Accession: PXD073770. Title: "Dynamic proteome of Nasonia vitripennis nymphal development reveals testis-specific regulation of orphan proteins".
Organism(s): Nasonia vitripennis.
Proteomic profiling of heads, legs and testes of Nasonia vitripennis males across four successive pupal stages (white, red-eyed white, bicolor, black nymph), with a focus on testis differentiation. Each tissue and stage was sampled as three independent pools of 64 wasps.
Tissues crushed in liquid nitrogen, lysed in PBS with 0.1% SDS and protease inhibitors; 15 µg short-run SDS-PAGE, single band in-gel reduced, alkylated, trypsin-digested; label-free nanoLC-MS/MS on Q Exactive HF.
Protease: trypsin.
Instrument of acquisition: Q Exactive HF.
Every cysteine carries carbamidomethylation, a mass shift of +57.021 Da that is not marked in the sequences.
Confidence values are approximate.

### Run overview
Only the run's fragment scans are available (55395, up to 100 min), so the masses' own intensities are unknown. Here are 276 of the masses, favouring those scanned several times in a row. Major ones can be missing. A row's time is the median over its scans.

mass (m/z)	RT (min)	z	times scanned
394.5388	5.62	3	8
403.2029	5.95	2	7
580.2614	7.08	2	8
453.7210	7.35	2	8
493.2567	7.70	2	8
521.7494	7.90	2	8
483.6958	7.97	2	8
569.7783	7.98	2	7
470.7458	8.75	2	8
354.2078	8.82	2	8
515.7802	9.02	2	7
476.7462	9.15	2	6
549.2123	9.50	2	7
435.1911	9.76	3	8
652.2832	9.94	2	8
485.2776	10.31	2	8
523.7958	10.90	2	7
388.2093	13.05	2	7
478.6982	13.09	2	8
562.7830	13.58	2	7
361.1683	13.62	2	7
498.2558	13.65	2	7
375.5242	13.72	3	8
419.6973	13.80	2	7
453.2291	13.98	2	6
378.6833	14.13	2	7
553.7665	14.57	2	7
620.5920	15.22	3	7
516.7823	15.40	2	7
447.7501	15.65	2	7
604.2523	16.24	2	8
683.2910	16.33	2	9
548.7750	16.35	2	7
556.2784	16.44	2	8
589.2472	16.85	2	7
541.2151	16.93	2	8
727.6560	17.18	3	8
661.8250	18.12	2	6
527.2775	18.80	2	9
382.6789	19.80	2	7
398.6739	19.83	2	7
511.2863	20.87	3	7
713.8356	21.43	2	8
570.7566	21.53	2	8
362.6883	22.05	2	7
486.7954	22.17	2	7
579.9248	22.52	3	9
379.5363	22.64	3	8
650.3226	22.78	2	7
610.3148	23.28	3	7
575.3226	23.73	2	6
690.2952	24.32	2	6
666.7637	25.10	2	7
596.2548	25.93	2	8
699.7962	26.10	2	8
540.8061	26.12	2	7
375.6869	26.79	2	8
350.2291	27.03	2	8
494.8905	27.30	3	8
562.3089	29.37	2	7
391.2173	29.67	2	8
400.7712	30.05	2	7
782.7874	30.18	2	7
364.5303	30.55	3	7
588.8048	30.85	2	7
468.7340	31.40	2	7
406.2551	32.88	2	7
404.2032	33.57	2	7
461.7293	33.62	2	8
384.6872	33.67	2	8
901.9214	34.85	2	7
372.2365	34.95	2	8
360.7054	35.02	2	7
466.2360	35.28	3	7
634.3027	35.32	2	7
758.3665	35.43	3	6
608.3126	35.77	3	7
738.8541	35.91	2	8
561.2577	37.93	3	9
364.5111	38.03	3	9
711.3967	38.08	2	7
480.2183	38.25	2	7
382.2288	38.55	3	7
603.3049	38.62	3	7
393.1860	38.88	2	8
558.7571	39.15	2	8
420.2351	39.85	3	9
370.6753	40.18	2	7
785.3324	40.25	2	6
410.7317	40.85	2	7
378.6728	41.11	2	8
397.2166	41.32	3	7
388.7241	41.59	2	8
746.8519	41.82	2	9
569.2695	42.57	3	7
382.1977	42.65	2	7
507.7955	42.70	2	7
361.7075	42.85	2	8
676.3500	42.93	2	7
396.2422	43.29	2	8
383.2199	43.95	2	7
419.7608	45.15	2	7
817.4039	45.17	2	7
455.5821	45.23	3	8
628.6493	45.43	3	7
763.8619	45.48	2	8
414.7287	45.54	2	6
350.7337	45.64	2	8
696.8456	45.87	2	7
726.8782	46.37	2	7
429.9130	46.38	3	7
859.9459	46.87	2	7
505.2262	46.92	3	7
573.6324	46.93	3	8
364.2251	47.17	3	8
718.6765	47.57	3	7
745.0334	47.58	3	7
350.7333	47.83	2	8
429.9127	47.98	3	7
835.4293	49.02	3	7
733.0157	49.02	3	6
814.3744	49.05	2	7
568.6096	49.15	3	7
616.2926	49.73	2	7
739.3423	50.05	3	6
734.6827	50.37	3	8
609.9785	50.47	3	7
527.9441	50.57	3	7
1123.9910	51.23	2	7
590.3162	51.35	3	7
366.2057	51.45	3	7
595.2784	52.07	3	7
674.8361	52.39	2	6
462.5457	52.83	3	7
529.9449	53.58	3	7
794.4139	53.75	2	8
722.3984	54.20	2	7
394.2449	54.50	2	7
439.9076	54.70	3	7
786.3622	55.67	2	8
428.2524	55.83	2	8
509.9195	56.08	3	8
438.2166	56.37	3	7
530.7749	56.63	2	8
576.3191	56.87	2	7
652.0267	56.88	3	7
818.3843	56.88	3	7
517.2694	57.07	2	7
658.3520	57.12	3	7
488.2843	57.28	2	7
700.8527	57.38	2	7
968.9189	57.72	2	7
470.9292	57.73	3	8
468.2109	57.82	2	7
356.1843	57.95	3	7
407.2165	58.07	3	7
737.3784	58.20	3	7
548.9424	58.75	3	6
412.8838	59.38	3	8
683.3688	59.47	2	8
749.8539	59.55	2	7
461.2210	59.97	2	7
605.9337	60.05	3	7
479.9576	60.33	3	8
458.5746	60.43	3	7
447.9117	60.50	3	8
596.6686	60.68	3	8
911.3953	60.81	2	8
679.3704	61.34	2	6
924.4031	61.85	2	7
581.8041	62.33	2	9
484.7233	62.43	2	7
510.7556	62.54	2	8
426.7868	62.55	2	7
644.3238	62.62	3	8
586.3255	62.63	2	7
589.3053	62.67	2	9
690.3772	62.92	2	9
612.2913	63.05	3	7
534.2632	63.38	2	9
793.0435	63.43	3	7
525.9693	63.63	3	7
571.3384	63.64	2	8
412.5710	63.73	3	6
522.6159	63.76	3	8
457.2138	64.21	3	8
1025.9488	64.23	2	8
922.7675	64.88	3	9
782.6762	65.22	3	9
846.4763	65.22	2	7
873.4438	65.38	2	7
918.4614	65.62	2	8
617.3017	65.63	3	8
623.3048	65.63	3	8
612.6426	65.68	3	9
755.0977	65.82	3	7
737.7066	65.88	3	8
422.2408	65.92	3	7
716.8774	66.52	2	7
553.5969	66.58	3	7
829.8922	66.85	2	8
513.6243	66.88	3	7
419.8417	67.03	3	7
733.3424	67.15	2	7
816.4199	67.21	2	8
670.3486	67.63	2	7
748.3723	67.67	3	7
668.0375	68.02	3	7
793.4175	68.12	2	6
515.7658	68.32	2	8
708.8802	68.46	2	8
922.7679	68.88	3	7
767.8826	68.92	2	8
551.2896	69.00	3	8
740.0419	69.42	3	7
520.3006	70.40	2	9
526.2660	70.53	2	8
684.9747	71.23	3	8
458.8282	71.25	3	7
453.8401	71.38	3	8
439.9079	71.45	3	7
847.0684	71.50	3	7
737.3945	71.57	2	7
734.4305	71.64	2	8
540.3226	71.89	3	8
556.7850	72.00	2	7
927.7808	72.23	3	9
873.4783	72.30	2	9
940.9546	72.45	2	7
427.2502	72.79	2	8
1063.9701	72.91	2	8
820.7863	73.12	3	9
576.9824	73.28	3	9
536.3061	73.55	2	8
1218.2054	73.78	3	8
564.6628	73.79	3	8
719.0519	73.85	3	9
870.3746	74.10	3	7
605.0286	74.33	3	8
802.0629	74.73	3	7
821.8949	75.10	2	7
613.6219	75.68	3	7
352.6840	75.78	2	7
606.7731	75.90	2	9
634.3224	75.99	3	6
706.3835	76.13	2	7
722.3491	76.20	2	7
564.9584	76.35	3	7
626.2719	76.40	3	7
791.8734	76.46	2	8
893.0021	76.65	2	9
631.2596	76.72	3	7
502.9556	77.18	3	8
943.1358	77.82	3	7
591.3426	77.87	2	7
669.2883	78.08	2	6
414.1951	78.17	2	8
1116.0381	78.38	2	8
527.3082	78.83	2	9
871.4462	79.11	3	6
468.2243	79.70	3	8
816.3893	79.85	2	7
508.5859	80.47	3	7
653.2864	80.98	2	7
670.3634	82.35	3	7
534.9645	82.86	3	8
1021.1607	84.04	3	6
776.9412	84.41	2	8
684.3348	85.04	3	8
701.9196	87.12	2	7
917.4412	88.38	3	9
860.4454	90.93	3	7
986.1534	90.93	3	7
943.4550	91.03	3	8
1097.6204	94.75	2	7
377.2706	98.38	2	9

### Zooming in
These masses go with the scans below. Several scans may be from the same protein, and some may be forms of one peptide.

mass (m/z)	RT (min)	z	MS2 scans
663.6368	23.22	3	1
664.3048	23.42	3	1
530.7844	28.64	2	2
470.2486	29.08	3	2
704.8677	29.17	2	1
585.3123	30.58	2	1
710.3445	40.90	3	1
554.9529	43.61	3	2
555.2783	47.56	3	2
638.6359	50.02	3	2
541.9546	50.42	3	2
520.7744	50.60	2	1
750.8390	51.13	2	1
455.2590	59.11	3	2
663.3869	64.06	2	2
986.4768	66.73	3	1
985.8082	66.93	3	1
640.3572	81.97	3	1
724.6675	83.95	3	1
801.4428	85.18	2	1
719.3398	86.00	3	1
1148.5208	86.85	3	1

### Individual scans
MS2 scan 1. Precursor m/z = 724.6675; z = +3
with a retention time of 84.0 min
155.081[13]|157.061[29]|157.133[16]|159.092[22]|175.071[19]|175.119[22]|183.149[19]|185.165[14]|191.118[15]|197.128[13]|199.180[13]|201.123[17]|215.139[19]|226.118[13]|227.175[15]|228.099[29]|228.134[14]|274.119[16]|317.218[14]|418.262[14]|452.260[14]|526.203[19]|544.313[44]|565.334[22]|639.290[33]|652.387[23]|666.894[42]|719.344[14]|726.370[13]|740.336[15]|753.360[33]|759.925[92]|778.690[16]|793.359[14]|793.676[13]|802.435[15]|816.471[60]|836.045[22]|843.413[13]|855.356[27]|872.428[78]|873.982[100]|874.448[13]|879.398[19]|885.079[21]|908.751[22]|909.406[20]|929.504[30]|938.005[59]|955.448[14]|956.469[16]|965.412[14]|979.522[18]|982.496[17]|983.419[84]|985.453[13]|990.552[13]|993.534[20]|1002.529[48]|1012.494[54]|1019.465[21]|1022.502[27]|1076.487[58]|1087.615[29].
Peak annotations:
ion	m/z
y3+ +GLK	317.22
y4+ +T	418.26
y5+ +F	565.33
y7+ +FC	872.43
y8+ +M(ox)	1019.47
y9+ +G	1076.49
b4+	526.20
b5+ +I	639.29
b6+ +T	740.34
b7+ +D	855.36
b8+ +Q	983.42
y4-NH3++	201.12
y9-CH4SO+	1012.49
b8-H2O+	965.41
a2+	274.12
imm W	159.09
Plausible peptides:
* DWSHITDQIGM(ox)FCFTGLK - very strong
Source protein: Aspartate aminotransferase (A0A7M7QNV9)

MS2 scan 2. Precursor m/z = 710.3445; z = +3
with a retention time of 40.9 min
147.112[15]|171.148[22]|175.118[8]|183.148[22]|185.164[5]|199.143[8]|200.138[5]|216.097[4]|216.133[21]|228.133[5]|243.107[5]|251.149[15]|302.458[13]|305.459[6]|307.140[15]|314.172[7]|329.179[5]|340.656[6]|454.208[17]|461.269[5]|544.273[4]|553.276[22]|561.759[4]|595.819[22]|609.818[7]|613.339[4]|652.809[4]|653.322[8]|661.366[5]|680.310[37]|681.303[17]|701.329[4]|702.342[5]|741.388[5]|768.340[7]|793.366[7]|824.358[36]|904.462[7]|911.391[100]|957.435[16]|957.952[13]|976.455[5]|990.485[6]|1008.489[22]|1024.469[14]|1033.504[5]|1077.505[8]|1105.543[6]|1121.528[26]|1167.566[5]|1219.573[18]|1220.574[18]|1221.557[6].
Peak annotations:
ion	m/z
y1+ +K	147.11
y2+ +C	307.14
y3+ +F	454.21
y5+ +PE	680.31
y5++	340.66
y7+ +GS	824.36
y8+ +S	911.39
y9+ +I	1024.47
y10+ +P	1121.53
y17++	957.44
b2+ +SK	216.13
b9+	1008.49
b10+ +P	1105.54
b10++	553.28
b11++ +I	609.82
b9-H2O+	990.49
b10-H2O++	544.27
Plausible peptides:
* SKGLDKEYSPISGSPEFCK - very strong
Source protein: Aspartate aminotransferase (A0A7M7QNV9)

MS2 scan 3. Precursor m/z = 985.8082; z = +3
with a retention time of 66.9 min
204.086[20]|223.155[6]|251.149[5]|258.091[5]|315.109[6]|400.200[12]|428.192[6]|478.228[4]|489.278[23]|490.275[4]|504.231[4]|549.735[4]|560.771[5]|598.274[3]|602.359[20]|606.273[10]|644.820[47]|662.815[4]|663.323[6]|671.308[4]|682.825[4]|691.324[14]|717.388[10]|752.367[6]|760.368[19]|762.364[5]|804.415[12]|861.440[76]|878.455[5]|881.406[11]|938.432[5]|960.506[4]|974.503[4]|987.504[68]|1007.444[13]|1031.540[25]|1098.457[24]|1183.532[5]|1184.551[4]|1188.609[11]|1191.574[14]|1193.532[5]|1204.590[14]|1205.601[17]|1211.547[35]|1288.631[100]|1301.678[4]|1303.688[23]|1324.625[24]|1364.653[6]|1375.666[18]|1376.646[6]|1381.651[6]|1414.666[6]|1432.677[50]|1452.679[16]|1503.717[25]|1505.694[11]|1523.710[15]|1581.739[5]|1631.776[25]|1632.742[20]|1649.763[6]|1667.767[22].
Peak annotations:
ion	m/z
y5+	489.28
y6+ +I	602.36
y7+ +D	717.39
y8+ +S	804.42
y9+ +G	861.44
y11+ +GI	1031.54
y12+ +C	1191.57
y13+ +P	1288.63
y13++	644.82
y14+ +S	1375.67
y15+ +G	1432.68
y16+ +A	1503.72
y18+ +GA	1631.78
b2+ +HI	251.15
b9+	752.37
b10+ +E	881.41
b11+ +G	938.43
b12+ +C	1098.46
b12++	549.74
b13+ +L	1211.55
b13++	606.27
b14+ +L	1324.63
b14++	662.82
b15+ +G	1381.65
b15++	691.32
b16+ +A	1452.68
b17+ +A	1523.71
b17++	762.36
b19+ +GS	1667.77
y15-H2O+	1414.67
b13-H2O+	1193.53
b17-H2O+	1505.69
b19-H2O+	1649.76
a2+	223.16
int(PC)	258.09
int(PCG)	315.11
int(PCGI)	428.19
Plausible peptides:
* HIVGGSSGGEGCLLGAAGSPCGIGSDIGGSIR - very strong
Source protein: Amidase domain-containing protein (100117731, A0A7M7TC23)

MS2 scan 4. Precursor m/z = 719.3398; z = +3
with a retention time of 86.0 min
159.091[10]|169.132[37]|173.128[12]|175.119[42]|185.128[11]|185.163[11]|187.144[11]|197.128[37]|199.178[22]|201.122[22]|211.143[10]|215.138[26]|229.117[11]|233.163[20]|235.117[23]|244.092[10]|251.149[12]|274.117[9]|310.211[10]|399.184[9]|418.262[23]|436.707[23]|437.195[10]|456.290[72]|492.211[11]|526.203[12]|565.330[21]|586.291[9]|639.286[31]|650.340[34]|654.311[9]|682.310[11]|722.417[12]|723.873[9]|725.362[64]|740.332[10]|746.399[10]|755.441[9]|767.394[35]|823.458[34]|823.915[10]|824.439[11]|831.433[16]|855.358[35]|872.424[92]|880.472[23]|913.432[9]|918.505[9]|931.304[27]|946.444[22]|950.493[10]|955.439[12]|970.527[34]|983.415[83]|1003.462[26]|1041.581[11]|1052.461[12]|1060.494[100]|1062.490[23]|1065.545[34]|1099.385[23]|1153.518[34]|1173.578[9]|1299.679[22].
Relative to scan 1, this peptide measures about 15.98 Da lighter. Shared peaks include scan 1's b4+, b5+, b6+, b7+, b8+, y4+, y5+ and y7+. Shifted by that mass: scan 1's y8+ to 1003.46, y9+ to 1060.49.
Peak annotations:
ion	m/z
y4+	418.26
y5+ +F	565.33
y6+ +C	725.36
y7+ +F	872.42
y8+ +M	1003.46
y9+ +G	1060.49
y10+ +I	1173.58
b4+	526.20
b5+ +I	639.29
b6+ +T	740.33
b7+ +D	855.36
b8+ +Q	983.42
b8++	492.21
b10+ +IG	1153.52
y4-NH3++	201.12
a2+	274.12
imm W	159.09
Plausible peptides:
* DWSHITDQIGMFCFTGLK - very strong
Source protein: Aspartate aminotransferase (A0A7M7QNV9)

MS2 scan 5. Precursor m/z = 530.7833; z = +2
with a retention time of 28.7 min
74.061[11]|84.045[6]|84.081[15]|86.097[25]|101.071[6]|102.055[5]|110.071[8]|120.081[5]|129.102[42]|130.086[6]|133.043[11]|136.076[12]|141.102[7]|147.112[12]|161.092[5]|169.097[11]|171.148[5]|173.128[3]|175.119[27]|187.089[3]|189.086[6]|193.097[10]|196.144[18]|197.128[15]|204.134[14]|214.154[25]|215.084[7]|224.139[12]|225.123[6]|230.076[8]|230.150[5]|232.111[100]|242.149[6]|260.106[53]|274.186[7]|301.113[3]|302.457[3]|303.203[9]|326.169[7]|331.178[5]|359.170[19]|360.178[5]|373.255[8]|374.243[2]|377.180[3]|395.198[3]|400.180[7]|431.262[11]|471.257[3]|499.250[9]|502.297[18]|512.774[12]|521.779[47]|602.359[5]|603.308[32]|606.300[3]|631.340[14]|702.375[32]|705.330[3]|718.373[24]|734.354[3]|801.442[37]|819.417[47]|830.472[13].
Peak annotations:
ion	m/z
y1+ +R	175.12
y2+ +V	274.19
y3+ +V	373.26
y4+ +E	502.30
y5+ +E	631.34
y6+ +S	718.37
y7+ +T	819.42
b2+ +QL	242.15
b2-H2O+	224.14
b2-NH3+	225.12
b3-NH3+	326.17
a1+	101.07
a2+	214.15
prec-H2O++	521.78
imm T	74.06
imm E-H2O	84.05
imm L/I	86.10
imm E	102.06
Plausible peptides:
* QLTSEEVVR - very strong
Source protein: Amidase domain-containing protein (100117731, A0A7M7TC23)

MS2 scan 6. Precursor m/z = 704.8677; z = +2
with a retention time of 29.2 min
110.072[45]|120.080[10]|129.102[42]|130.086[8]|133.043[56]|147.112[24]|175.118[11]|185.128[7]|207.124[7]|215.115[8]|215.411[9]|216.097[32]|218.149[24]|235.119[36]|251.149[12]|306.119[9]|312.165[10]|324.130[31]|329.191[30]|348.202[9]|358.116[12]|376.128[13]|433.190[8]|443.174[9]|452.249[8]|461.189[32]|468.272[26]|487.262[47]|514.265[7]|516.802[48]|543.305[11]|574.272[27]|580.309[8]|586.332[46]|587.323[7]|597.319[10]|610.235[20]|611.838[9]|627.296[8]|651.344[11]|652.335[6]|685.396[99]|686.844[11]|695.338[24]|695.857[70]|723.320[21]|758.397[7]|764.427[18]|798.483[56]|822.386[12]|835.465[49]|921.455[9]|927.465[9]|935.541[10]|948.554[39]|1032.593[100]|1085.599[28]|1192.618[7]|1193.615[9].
Peak annotations:
ion	m/z
y1+ +K	147.11
y2+ +A	218.15
y4+ +SF	452.25
y5+ +Q	580.31
y6+ +A	651.34
y7+ +L	764.43
y8+ +A	835.47
y9+ +I	948.55
y10+ +H	1085.60
y10++	543.31
y11++ +H	611.84
b3+ +EGH	324.13
b4+ +H	461.19
b5+ +I	574.27
b7+ +AL	758.40
y1-H2O+	129.10
y1-NH3+	130.09
b3-H2O+	306.12
b4-H2O+	443.17
b6-H2O+	627.30
a4+	433.19
prec-H2O++	695.86
imm H	110.07
imm F	120.08
Plausible peptides:
* EGHHIALAQSFAK - very strong
Source protein: Aspartate aminotransferase (A0A7M7QNV9)
Another precursor seems to contribute: NTCPHIVVGTPGR [z=2] - y1+ 175.12, b2+ 216.10, y3+ 329.19, b3+ 376.13, y5+ 487.26, y6+ 586.33, b5+ 610.24, y7+ 685.40, b6+ 723.32, y8+ 798.48, b7+ 822.39, b8+ 921.46, y9+ 935.54, y10+ 1032.59, y11+ 1192.62

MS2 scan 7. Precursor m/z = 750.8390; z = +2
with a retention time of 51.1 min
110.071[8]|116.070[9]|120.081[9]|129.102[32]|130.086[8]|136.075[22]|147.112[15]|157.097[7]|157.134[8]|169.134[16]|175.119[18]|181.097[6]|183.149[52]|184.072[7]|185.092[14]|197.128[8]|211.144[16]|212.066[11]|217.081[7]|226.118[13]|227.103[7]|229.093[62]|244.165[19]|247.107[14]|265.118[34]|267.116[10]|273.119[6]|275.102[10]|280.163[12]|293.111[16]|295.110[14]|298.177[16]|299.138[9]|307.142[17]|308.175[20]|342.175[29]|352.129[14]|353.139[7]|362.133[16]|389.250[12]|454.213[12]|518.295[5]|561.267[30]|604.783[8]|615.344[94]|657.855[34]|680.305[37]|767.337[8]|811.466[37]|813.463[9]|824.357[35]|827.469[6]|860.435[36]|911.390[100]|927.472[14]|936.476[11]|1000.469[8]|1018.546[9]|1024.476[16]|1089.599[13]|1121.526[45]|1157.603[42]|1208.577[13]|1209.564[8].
Compared with scan 2, this peptide measures about 628.35 Da lighter. Shared peaks include that scan's y1+, y2+, y3+, y5+, y7+, y8+, y9+ and y10+.
Peak annotations:
ion	m/z
y1+ +K	147.11
y2+ +C	307.14
y3+ +F	454.21
y5+ +PE	680.31
y6+ +S	767.34
y7+ +G	824.36
y8+ +S	911.39
y9+ +I	1024.48
y10+ +P	1121.53
y10++	561.27
y11++ +S	604.78
b2+ +EY	293.11
y1-H2O+	129.10
y1-NH3+	130.09
b2-H2O+	275.10
b3-H2O+	362.13
a2+	265.12
int(SPI-H2O)	280.16
int(SPI)	298.18
imm F	120.08
imm Y	136.08
Plausible peptides:
* EYSPISGSPEFCK - very strong
Source protein: Aspartate aminotransferase (A0A7M7QNV9)

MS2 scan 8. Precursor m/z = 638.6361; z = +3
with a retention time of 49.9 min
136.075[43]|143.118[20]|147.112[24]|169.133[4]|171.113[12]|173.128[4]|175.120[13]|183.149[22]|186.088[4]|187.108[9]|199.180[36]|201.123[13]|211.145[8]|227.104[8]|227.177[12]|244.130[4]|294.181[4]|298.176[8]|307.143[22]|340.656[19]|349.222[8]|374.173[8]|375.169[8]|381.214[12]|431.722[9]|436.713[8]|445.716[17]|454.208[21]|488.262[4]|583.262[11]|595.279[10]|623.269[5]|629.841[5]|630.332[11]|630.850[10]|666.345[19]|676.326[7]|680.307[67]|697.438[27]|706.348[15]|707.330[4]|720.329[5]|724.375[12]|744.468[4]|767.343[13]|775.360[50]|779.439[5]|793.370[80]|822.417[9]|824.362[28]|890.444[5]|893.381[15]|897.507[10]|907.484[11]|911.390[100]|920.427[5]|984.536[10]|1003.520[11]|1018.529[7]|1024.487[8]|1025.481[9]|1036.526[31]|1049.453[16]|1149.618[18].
Against scan 2, this peptide measures about 215.13 Da lighter. Shared peaks include that scan's y1+, y2+, y3+, y5+, y5++, y7+, y8+ and y9+. Moved by the same mass, divided by the ion's charge: that scan's b9+ to 793.37 (b7+ here), b10++ to 445.72 (b8++ here).
Peak annotations:
ion	m/z
y1+ +K	147.11
y2+ +C	307.14
y3+ +F	454.21
y4+ +E	583.26
y5+ +P	680.31
y5++	340.66
y6+ +S	767.34
y7+ +G	824.36
y8+ +S	911.39
y9+ +I	1024.49
b2+ +GL	171.11
b6+	706.35
b7+ +S	793.37
b8++ +P	445.72
b9+ +I	1003.52
y6-H2O++	375.17
y8-H2O+	893.38
y16-NH3++	920.43
b7-H2O+	775.36
b8-H2O++	436.71
a2+	143.12
int(IS-CO)	173.13
int(PI-CO)	183.15
int(IS)	201.12
int(PI)	211.15
int(PE)	227.10
int(DK)	244.13
int(SPI)	298.18
int(PEF)	374.17
imm Y	136.08
Plausible peptides:
* GLDKEYSPISGSPEFCK - very strong
Source protein: Aspartate aminotransferase (A0A7M7QNV9)

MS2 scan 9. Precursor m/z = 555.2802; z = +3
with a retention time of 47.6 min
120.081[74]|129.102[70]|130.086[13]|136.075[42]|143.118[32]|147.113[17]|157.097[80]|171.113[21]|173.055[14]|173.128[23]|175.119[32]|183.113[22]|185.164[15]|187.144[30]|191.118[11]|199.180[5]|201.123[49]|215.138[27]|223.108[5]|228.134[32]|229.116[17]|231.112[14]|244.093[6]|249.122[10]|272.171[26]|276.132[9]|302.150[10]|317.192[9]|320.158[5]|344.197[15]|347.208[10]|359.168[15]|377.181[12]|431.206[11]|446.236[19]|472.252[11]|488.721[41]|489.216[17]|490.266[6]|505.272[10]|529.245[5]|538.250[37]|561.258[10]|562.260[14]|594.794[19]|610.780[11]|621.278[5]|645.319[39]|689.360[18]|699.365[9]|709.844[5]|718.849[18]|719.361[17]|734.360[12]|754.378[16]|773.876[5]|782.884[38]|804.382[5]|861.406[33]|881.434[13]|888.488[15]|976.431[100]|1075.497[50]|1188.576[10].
Peak annotations:
ion	m/z
y1+ +R	175.12
y3+ +AA	317.19
y4+ +E	446.24
y5+ +D	561.26
y6+ +K	689.36
y7+ +D	804.38
y8+ +G	861.41
y8++	431.21
y9+ +N(deam)	976.43
y9++	488.72
y10+ +V	1075.50
y10++	538.25
y11+ +L	1188.58
y11++	594.79
y12++ +T	645.32
y13++ +F	718.85
y14++ +A	754.38
y15++ +G	782.88
b2+ +VG	157.10
b3+ +A	228.13
b14++	709.84
y10-H2O++	529.25
y15-H2O++	773.88
a2+	129.10
int(N(deam)G)	173.06
int(TL-CO)	187.14
int(TL)	215.14
int(FT-H2O)	231.11
int(FT)	249.12
int(GAF)	276.13
int(AFT-H2O)	302.15
int(AFT)	320.16
int(GAFT)	377.18
imm F	120.08
Plausible peptides:
* VGAFTLVN(deam)GDKDEAAR - very strong
Source protein: Aspartate aminotransferase (A0A7M7QNV9)

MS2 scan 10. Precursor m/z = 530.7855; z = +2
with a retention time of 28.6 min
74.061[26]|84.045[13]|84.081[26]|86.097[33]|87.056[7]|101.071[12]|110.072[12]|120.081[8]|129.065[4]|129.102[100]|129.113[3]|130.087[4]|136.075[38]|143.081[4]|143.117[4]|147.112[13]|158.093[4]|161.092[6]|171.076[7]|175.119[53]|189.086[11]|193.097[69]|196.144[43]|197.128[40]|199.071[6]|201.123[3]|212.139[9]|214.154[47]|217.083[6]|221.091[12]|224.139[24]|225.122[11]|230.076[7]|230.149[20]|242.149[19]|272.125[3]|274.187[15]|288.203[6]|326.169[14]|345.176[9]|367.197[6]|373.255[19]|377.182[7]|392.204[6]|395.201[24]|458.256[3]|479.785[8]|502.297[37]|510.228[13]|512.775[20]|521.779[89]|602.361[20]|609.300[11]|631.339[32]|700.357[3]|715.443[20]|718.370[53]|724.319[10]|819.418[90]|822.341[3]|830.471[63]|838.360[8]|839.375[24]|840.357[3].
Same precursor as scan 5 and at about the same time. Recurring here: scan 5's b2+, y1+, y2+, y3+, y4+, y5+, y6+ and y7+.
Peak annotations:
ion	m/z
y1+ +R	175.12
y2+ +V	274.19
y3+ +V	373.26
y4+ +E	502.30
y5+ +E	631.34
y6+ +S	718.37
y7+ +T	819.42
b2+ +QL	242.15
y1-NH3+	158.09
y6-H2O+	700.36
b2-H2O+	224.14
b2-NH3+	225.12
b3-NH3+	326.17
a1+	101.07
a2+	214.15
prec-H2O++	521.78
int(TS-CO)	161.09
int(TS-H2O)	171.08
int(TS)	189.09
int(SE-H2O)	199.07
int(SE)	217.08
imm T	74.06
imm E-H2O	84.05
imm L/I	86.10
imm R	129.11
Plausible peptides:
* QLTSEEVVR - very strong
Source protein: Amidase domain-containing protein (100117731, A0A7M7TC23)
Another precursor seems to contribute: GYNDVDGYR [z=2] - b2+ 221.09, y3+ 395.20, y4+ 510.23, y5+ 609.30, y6+ 724.32

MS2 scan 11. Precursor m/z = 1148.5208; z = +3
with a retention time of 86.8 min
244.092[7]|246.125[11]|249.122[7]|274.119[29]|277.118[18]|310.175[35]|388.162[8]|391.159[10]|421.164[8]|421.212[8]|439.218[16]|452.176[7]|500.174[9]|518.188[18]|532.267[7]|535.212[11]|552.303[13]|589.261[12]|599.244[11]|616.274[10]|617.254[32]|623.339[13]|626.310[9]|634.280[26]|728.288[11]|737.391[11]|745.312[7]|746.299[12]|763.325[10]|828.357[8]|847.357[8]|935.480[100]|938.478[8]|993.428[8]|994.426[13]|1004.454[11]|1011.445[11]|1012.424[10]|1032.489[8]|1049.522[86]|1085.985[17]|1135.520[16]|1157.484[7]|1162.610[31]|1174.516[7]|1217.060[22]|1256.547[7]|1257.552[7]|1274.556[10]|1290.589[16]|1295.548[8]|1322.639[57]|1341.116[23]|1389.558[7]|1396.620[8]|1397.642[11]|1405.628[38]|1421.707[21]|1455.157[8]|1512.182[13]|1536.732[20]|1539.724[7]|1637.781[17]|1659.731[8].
Peak annotations: no assignments
Plausible peptides: no reliable match

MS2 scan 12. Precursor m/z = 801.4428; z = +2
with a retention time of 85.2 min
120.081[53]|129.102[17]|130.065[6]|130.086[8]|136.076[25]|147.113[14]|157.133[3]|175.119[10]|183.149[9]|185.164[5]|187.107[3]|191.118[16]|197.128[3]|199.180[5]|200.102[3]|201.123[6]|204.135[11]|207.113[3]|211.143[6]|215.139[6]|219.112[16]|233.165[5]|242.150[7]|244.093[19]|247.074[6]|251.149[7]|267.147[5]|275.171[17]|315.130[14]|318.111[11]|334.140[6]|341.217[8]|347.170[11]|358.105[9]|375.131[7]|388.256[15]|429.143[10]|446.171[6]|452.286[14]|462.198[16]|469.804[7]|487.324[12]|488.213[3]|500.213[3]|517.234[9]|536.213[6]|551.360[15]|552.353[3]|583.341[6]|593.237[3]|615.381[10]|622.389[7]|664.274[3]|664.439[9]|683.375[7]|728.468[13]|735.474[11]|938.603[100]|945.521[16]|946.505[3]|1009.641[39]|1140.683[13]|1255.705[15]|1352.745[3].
Peak annotations:
ion	m/z
y1+ +K	147.11
y2+ +G	204.14
y3+ +A	275.17
y4+ +I	388.26
y5+ +V	487.32
y6+ +Q	615.38
y7+ +L	728.47
y9+ +PI	938.60
y9++	469.80
y10+ +A	1009.64
y11+ +M	1140.68
y12+ +D	1255.71
b2+ +FA	219.11
b3+ +Q	347.17
b4+ +D	462.20
b5+ +M	593.24
b6+ +A	664.27
y1-H2O+	129.10
y1-NH3+	130.09
y2-NH3+	187.11
y13-H2O++	683.38
a2+	191.12
int(PI-CO)	183.15
int(AQ)	200.10
int(PI)	211.14
int(LQ)	242.15
int(QD)	244.09
int(DM)	247.07
int(AQD)	315.13
int(DMA)	318.11
int(LQV)	341.22
int(QDM)	375.13
int(AQDM)	446.17
int(PILQ)	452.29
int(PILQVI)	664.44
imm F	120.08
Plausible peptides:
* FAQDMAPILQVIAGK - very strong
Source protein: Amidase domain-containing protein (100117731, A0A7M7TC23)

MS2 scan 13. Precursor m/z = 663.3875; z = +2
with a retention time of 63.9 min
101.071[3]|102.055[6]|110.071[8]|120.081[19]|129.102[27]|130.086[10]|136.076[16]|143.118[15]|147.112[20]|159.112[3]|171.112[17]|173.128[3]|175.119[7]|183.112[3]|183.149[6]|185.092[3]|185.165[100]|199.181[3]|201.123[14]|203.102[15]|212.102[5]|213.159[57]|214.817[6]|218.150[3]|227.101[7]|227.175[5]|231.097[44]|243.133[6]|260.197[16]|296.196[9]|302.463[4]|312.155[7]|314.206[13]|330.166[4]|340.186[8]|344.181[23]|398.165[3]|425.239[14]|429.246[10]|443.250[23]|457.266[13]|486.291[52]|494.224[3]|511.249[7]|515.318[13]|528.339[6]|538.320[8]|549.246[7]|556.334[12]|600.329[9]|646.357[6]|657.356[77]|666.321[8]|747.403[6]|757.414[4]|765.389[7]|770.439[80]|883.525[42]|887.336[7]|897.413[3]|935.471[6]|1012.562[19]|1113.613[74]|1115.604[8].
Peak annotations:
ion	m/z
y1+ +K	147.11
y2+ +L	260.20
y4+ +PE	486.29
y5+ +N	600.33
y6+ +G	657.36
y7+ +L	770.44
y8+ +I	883.53
y9+ +E	1012.56
y10+ +T	1113.61
b2+ +IV	213.16
b3+ +T	314.21
b4+ +E	443.25
b5+ +I	556.33
y1-H2O+	129.10
y1-NH3+	130.09
b3-H2O+	296.20
b4-H2O+	425.24
b5-H2O+	538.32
a2+	185.17
a5+	528.34
int(LG-CO)	143.12
int(LG)	171.11
int(VT-CO)	173.13
int(VT-H2O)	183.11
int(IL-CO)	199.18
int(VT)	201.12
int(TE-CO)	203.10
int(NP)	212.10
int(PE)	227.10
int(IL)	227.18
int(TE)	231.10
int(EI)	243.13
int(VTE-H2O)	312.16
int(VTE)	330.17
int(PEL)	340.19
int(TEI)	344.18
int(GNPE)	398.17
int(TEIL)	457.27
imm E	102.06
Plausible peptides:
* IVTEILGNPELK - very strong
Source protein: Aspartate aminotransferase (A0A7M7QNV9)

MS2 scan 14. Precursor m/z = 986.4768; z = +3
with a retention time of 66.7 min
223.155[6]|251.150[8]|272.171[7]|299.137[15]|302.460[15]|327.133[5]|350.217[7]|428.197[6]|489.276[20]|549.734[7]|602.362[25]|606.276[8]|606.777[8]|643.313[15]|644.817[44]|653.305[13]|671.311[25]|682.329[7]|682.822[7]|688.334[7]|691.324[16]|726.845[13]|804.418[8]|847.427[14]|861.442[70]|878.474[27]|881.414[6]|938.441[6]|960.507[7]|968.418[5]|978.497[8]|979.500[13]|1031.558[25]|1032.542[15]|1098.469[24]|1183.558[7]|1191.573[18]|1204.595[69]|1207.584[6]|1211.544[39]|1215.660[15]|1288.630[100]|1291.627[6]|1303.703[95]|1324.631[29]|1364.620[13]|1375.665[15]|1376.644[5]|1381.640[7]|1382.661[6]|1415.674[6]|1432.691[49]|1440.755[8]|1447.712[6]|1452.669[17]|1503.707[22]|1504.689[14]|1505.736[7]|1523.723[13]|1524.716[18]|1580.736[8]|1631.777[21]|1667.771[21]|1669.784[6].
Peak annotations:
ion	m/z
y5+	489.28
y6+ +I	602.36
y8+ +SD	804.42
y9+ +G	861.44
y11+ +GI	1031.56
y12+ +C	1191.57
y13+ +P	1288.63
y13++	644.82
y14+ +S	1375.67
y14++	688.33
y15+ +G	1432.69
y16+ +A	1503.71
y18+ +GA	1631.78
b2+ +HI	251.15
b3+ +V	350.22
b10+	881.41
b11+ +G	938.44
b12+ +C	1098.47
b12++	549.73
b13+ +L	1211.54
b13++	606.28
b14+ +L	1324.63
b15+ +G	1381.64
b15++	691.32
b16+ +A	1452.67
b16++	726.85
b17+ +A	1523.72
b18+ +G	1580.74
b19+ +S	1667.77
b15-H2O++	682.33
a2+	223.16
int(PCGI)	428.20
b13++ isotope	606.78
b17+ isotope	1524.72
Plausible peptides:
* HIVGGSSGGEGCLLGAAGSPCGIGSDIGGSIR via the M+2 peak - very strong
Source protein: Amidase domain-containing protein (100117731, A0A7M7TC23)

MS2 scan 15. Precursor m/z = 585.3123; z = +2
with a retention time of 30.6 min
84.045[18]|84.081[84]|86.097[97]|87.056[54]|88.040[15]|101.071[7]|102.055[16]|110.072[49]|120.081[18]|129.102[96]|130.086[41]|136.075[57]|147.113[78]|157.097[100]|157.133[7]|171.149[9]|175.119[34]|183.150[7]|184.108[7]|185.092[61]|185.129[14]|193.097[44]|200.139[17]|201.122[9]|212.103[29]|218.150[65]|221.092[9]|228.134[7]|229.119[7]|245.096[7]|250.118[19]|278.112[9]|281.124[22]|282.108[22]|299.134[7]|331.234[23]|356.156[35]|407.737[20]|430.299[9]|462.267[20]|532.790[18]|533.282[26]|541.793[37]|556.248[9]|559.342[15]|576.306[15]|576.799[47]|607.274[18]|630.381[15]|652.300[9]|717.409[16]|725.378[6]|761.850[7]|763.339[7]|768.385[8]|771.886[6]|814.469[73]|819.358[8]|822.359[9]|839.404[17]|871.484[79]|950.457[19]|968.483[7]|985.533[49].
Peak annotations:
ion	m/z
y1+ +K	147.11
y2+ +A	218.15
y3+ +L	331.23
y4+ +V	430.30
y5+ +E	559.34
y6+ +A	630.38
y7+ +S	717.41
y8+ +P	814.47
y8++	407.74
y9+ +G	871.48
y10+ +N	985.53
y11++ +P	541.79
b2+ +SP	185.09
b3+ +N	299.13
b4+ +G	356.16
y1-H2O+	129.10
y1-NH3+	130.09
y2-H2O+	200.14
y2-NH3+	201.12
y11-H2O++	532.79
y11-NH3++	533.28
b3-H2O+	281.12
b3-NH3+	282.11
b9-NH3+	822.36
a2+	157.10
prec-H2O++	576.31
prec-NH3++	576.80
int(LA-CO)	157.13
int(PN-CO)	184.11
int(LA)	185.13
int(PN)	212.10
int(EV)	229.12
imm E-H2O	84.05
imm K-NH3	84.08
imm L/I	86.10
imm N	87.06
imm E	102.06
Plausible peptides:
* SPNGPSAEVLAK - very strong
Source protein: Amidase domain-containing protein (100117731, A0A7M7TC23)

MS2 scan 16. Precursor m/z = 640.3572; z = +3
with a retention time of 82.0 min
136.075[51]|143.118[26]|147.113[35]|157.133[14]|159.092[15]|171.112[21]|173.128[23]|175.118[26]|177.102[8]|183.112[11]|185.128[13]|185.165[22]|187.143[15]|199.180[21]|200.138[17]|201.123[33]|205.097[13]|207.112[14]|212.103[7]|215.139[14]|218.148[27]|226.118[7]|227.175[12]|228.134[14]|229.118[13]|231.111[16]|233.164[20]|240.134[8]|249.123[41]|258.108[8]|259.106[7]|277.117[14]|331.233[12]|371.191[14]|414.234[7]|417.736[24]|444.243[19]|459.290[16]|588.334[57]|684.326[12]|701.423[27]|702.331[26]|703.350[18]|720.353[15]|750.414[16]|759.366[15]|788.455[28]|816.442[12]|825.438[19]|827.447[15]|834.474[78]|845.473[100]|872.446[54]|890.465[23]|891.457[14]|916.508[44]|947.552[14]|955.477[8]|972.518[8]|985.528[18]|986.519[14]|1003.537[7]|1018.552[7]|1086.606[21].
Peak annotations:
ion	m/z
y1+ +K	147.11
y2+ +A	218.15
y3+ +I	331.23
y4+ +Q	459.29
y5+ +E	588.33
y6+ +I	701.42
y7+ +S	788.46
y8+ +G	845.47
y9+ +A	916.51
y11+ +GL	1086.61
b2+ +EF	277.12
b6+	720.35
b8+ +IG	890.47
b9+ +L	1003.54
y2-H2O+	200.14
y2-NH3+	201.12
y8-H2O+	827.45
y8-H2O++	414.23
b2-H2O+	259.11
b8-H2O+	872.45
b9-H2O+	985.53
b9-NH3+	986.52
a2+	249.12
int(IG-CO)	143.12
int(LA-CO)	157.13
int(IG)	171.11
int(LA)	185.13
int(II-CO)	199.18
int(II)	227.18
int(EQ)	258.11
int(IEQ)	371.19
int(SDKI)	444.24
Plausible peptides:
* EFSDKIIGLAGSIEQIAK - very strong
Source protein: Thioredoxin domain-containing protein (100122150, A0A7M7GFM3)

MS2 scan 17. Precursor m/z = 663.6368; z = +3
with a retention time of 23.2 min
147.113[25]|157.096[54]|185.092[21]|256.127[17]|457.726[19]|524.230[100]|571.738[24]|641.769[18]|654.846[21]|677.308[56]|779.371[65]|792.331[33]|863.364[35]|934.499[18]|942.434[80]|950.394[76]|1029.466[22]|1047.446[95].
Peak annotations:
ion	m/z
y1+ +K	147.11
y6+	677.31
y7+ +D	792.33
y8+ +A	863.36
y9+ +S	950.39
y10+ +P	1047.45
y10++	524.23
b2+ +GV	157.10
b8+	779.37
b9+ +Y	942.43
int(PS)	185.09
int(PSA)	256.13
Plausible peptides:
* GVVSNHGQYPSADTADQDK - strong
Source protein: Amidase domain-containing protein (100117731, A0A7M7TC23)

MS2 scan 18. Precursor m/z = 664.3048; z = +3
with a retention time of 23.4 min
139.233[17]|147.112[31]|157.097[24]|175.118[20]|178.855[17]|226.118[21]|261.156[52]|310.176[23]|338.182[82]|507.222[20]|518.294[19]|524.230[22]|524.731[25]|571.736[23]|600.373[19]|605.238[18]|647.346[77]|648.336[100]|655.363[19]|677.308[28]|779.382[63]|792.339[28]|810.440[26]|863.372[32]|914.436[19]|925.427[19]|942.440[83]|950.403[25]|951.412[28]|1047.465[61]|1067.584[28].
Peak annotations:
ion	m/z
y1+ +K	147.11
y6+	677.31
y7+ +D	792.34
y8+ +A	863.37
y9+ +S	950.40
y10+ +P	1047.47
y10++	524.23
b2+ +GV	157.10
b8+	779.38
b9+ +Y	942.44
b9-NH3+	925.43
y10++ isotope	524.73
y9+ isotope	951.41
Plausible peptides:
* GVVSNHGQYPSADTADQDK via the M+2 peak - strong
Source protein: Amidase domain-containing protein (100117731, A0A7M7TC23)

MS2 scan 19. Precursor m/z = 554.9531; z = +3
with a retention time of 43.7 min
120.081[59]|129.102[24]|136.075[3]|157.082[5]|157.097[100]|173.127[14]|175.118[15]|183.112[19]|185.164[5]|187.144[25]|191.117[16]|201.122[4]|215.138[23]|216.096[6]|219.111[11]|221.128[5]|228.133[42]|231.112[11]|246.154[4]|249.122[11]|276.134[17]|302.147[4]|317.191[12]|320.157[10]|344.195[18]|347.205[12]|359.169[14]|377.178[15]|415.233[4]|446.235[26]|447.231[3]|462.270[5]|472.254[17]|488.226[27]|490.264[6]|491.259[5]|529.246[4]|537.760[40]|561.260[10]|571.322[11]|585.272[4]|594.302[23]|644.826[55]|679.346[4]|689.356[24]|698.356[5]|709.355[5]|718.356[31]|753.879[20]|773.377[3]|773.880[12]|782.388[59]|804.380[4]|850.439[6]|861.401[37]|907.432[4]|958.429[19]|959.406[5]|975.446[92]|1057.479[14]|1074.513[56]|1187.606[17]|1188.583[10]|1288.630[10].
Against scan 9, this peptide measures about 0.98 Da lighter. Shared peaks include that scan's b3+, y1+, y3+, y4+, y5+, y6+, y7+ and y8+. Moved by the same mass, divided by the ion's charge: that scan's b14++ to 709.36, y9+ to 975.45, y9++ to 488.23, y10+ to 1074.51, y10++ to 537.76.
Peak annotations:
ion	m/z
y1+ +R	175.12
y2+ +A	246.15
y3+ +A	317.19
y4+ +E	446.24
y5+ +D	561.26
y6+ +K	689.36
y7+ +D	804.38
y8+ +G	861.40
y9+ +N	975.45
y9++	488.23
y10+ +V	1074.51
y10++	537.76
y11+ +L	1187.61
y11++	594.30
y12++ +T	644.83
y13++ +F	718.36
y14++ +A	753.88
y15++ +G	782.39
b2+ +VG	157.10
b3+ +A	228.13
b14++	709.36
y10-NH3+	1057.48
y10-NH3++	529.25
y15-H2O++	773.38
y15-NH3++	773.88
b6-H2O+	571.32
a2+	129.10
int(TL-CO)	187.14
int(AF-CO)	191.12
int(TL)	215.14
int(AF)	219.11
int(FT-CO)	221.13
int(FT-H2O)	231.11
int(FT)	249.12
int(GAF)	276.13
int(AFT-H2O)	302.15
int(AFT)	320.16
int(GAFT)	377.18
imm F	120.08
Plausible peptides:
* VGAFTLVNGDKDEAAR - very strong
Source protein: Aspartate aminotransferase (A0A7M7QNV9)

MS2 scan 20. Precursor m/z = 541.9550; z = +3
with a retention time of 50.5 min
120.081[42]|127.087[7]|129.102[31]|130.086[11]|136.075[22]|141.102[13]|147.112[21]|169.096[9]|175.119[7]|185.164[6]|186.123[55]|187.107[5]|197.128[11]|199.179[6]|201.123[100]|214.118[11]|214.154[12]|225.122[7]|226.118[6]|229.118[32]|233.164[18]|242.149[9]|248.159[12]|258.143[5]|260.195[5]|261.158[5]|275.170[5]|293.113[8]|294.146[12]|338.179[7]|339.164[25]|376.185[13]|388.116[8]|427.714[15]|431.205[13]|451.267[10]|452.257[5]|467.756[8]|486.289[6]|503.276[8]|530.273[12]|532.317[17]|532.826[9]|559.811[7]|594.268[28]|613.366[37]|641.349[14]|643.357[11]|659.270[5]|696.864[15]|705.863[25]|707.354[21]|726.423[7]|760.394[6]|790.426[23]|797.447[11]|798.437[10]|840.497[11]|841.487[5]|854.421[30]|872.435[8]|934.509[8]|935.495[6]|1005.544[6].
Peak annotations:
ion	m/z
y1+ +K	147.11
y2+ +T	248.16
y7+	797.45
y8+ +H	934.51
y8++	467.76
y9+ +A	1005.54
y9++	503.28
y10++ +L	559.81
y11++ +Y	641.35
y12++ +E	705.86
b2+ +NV	214.12
y1-H2O+	129.10
y1-NH3+	130.09
y12-H2O++	696.86
a2+	186.12
imm Y	136.08
Plausible peptides:
* NVEYLAHAIHEVTK - very strong
Source protein: Aspartate aminotransferase (A0A7M7QNV9)
Another precursor seems to contribute: DIFIYHM(ox)K [z=2] - b2+ 229.12, y2+ 294.15, b3+ 376.19, y3+ 431.21, y4+ 594.27, y5+ 707.35, y6+ 854.42

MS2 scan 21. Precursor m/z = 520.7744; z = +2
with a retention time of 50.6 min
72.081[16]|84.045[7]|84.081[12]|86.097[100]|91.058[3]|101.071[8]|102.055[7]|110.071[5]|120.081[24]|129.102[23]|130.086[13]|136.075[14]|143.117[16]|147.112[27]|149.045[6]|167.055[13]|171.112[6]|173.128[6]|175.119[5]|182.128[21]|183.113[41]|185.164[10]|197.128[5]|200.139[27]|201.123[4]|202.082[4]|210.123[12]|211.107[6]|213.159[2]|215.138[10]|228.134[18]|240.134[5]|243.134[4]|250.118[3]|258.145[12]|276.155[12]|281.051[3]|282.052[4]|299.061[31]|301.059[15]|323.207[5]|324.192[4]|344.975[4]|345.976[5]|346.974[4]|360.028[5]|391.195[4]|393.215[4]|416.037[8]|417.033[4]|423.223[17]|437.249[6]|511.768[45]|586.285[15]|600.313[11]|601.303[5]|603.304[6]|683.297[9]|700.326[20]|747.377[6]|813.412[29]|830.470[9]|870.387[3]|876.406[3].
Peak annotations:
ion	m/z
y1+ +K	147.11
y2+ +E	276.16
y3+ +F	423.22
y4+ +Y	586.29
y5+ +N	700.33
y6+ +L	813.41
b2+ +QV	228.13
y1-H2O+	129.10
y1-NH3+	130.09
y2-H2O+	258.15
y5-NH3+	683.30
b2-H2O+	210.12
b2-NH3+	211.11
b3-H2O+	323.21
b3-NH3+	324.19
b4-H2O+	437.25
b5-H2O+	600.31
b5-NH3+	601.30
b6-H2O+	747.38
a1+	101.07
a2+	200.14
prec-H2O++	511.77
int(VL-CO)	185.16
int(VL)	213.16
int(LNY)	391.20
imm V	72.08
imm E-H2O	84.05
imm K-NH3	84.08
imm L/I	86.10
imm E	102.06
imm F	120.08
imm Y	136.08
Plausible peptides:
* QVLNYFEK - very strong
Source protein: Amidase domain-containing protein (100117731, A0A7M7TC23)

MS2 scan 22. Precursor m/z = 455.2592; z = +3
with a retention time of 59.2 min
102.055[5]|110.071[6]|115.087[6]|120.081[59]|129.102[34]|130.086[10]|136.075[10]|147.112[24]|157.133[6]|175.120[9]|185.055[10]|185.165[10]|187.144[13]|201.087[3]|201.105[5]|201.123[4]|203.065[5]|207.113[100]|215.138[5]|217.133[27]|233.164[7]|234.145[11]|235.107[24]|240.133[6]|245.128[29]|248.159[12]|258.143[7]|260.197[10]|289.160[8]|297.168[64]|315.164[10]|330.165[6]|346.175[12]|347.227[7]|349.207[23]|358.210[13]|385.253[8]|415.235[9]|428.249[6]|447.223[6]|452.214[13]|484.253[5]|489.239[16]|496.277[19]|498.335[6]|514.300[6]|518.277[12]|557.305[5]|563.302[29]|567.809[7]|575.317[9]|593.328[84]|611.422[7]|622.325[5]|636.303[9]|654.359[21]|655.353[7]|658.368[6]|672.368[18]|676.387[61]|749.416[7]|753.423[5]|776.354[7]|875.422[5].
Peak annotations:
ion	m/z
y1+ +K	147.11
y2+ +T	248.16
y3+ +T	349.21
y4+ +F	496.28
y5+ +P	593.33
y5++	297.17
y7+ +GV	749.42
b2+ +EK	258.14
b6+	672.37
y1-H2O+	129.10
y1-NH3+	130.09
y5-H2O+	575.32
b2-H2O+	240.13
b4-H2O+	484.25
b6-H2O+	654.36
b7-H2O+	753.42
a1+	102.06
int(PFT)	346.18
int(PFL)	358.21
int(PFLG)	415.24
int(PFTT)	447.22
int(PFLGV)	514.30
imm F	120.08
Plausible peptides:
* EKPFLGVPFTTK - very strong
Source protein: Amidase domain-containing protein (100117731, A0A7M7TC23)

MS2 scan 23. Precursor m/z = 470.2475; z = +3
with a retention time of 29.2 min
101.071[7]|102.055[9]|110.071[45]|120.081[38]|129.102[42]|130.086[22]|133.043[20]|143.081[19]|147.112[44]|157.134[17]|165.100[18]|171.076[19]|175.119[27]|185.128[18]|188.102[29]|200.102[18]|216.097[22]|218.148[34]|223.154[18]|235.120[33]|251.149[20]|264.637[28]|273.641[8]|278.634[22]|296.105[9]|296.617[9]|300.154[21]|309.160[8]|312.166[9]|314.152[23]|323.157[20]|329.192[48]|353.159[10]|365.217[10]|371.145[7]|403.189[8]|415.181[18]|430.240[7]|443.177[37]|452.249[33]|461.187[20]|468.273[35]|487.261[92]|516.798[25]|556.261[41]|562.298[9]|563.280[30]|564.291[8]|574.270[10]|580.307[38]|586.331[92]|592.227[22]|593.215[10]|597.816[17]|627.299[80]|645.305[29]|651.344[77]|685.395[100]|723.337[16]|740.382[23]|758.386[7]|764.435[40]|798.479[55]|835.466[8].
The same neutral mass as scan 6, in a different charge state and at about the same time. Shared peaks include that scan's b7+, y1+, y2+, y4+, y5+, y6+, y7+ and y8+.
Peak annotations:
ion	m/z
y1+ +K	147.11
y2+ +A	218.15
y3+ +F	365.22
y4+ +S	452.25
y5+ +Q	580.31
y6+ +A	651.34
y7+ +L	764.44
y8+ +A	835.47
b4+	461.19
b5+ +I	574.27
b6+ +A	645.31
b6++	323.16
b7+ +L	758.39
y1-H2O+	129.10
y1-NH3+	130.09
y5-H2O+	562.30
y5-NH3+	563.28
b4-H2O+	443.18
b5-H2O+	556.26
b5-H2O++	278.63
b6-H2O+	627.30
b6-H2O++	314.15
b7-H2O+	740.38
a1+	102.06
int(IA-CO)	157.13
int(IA)	185.13
int(AQ)	200.10
int(HI-CO)	223.15
int(HI)	251.15
imm Q	101.07
imm H	110.07
imm F	120.08
Plausible peptides:
* EGHHIALAQSFAK - very strong
Source protein: Aspartate aminotransferase (A0A7M7QNV9)
Another precursor seems to contribute: NTCPHIVVGTPGR [z=3] - y1+ 175.12, b2+ 216.10, y3+ 329.19, y4+ 430.24, y5+ 487.26, y6+ 586.33, y7+ 685.40, y8+ 798.48

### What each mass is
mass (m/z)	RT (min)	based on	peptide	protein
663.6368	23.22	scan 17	GVVSNHGQYPSADTADQDK	Amidase domain-containing protein (A0A7M7TC23)
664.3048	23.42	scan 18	GVVSNHGQYPSADTADQDK via the M+2 peak	Amidase domain-containing protein (A0A7M7TC23)
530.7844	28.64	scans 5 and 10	QLTSEEVVR	Amidase domain-containing protein (A0A7M7TC23)
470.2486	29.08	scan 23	EGHHIALAQSFAK	Aspartate aminotransferase (A0A7M7QNV9)
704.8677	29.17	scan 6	EGHHIALAQSFAK	Aspartate aminotransferase (A0A7M7QNV9)
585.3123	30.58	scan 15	SPNGPSAEVLAK	Amidase domain-containing protein (A0A7M7TC23)
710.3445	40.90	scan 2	SKGLDKEYSPISGSPEFCK	Aspartate aminotransferase (A0A7M7QNV9)
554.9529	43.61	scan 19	VGAFTLVNGDKDEAAR	Aspartate aminotransferase (A0A7M7QNV9)
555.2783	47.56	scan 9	VGAFTLVN(deam)GDKDEAAR	Aspartate aminotransferase (A0A7M7QNV9)
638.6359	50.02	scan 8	GLDKEYSPISGSPEFCK	Aspartate aminotransferase (A0A7M7QNV9)
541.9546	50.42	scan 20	NVEYLAHAIHEVTK	Aspartate aminotransferase (A0A7M7QNV9)
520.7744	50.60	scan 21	QVLNYFEK	Amidase domain-containing protein (A0A7M7TC23)
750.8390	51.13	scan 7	EYSPISGSPEFCK	Aspartate aminotransferase (A0A7M7QNV9)
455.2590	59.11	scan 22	EKPFLGVPFTTK	Amidase domain-containing protein (A0A7M7TC23)
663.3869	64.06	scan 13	IVTEILGNPELK	Aspartate aminotransferase (A0A7M7QNV9)
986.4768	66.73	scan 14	HIVGGSSGGEGCLLGAAGSPCGIGSDIGGSIR via the M+2 peak	Amidase domain-containing protein (A0A7M7TC23)
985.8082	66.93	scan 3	HIVGGSSGGEGCLLGAAGSPCGIGSDIGGSIR	Amidase domain-containing protein (A0A7M7TC23)
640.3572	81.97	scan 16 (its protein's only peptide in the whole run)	EFSDKIIGLAGSIEQIAK	Thioredoxin domain-containing protein (A0A7M7GFM3) (rests on one peptide)
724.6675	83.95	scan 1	DWSHITDQIGM(ox)FCFTGLK	Aspartate aminotransferase (A0A7M7QNV9)
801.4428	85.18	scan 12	FAQDMAPILQVIAGK	Amidase domain-containing protein (A0A7M7TC23)
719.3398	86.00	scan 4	DWSHITDQIGMFCFTGLK	Aspartate aminotransferase (A0A7M7QNV9)
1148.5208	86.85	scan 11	not assigned	-

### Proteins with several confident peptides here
- Scans 1, 2, 4, 6, 7, 8, 9, 13, 19, 20 and 23: 8 peptides of Aspartate aminotransferase (A0A7M7QNV9). These scans cover residues 183-201, 361-373, 382-397, 420-431, 464-481 and 511-524 of its 524 residues.
- Scans 3, 5, 10, 12, 14, 15, 17, 18, 21 and 22: 7 peptides of Amidase domain-containing protein (100117731, A0A7M7TC23). These scans cover residues 117-125, 162-185, 255-286, 302-320, 330-344 and 387-394 of its 584 residues.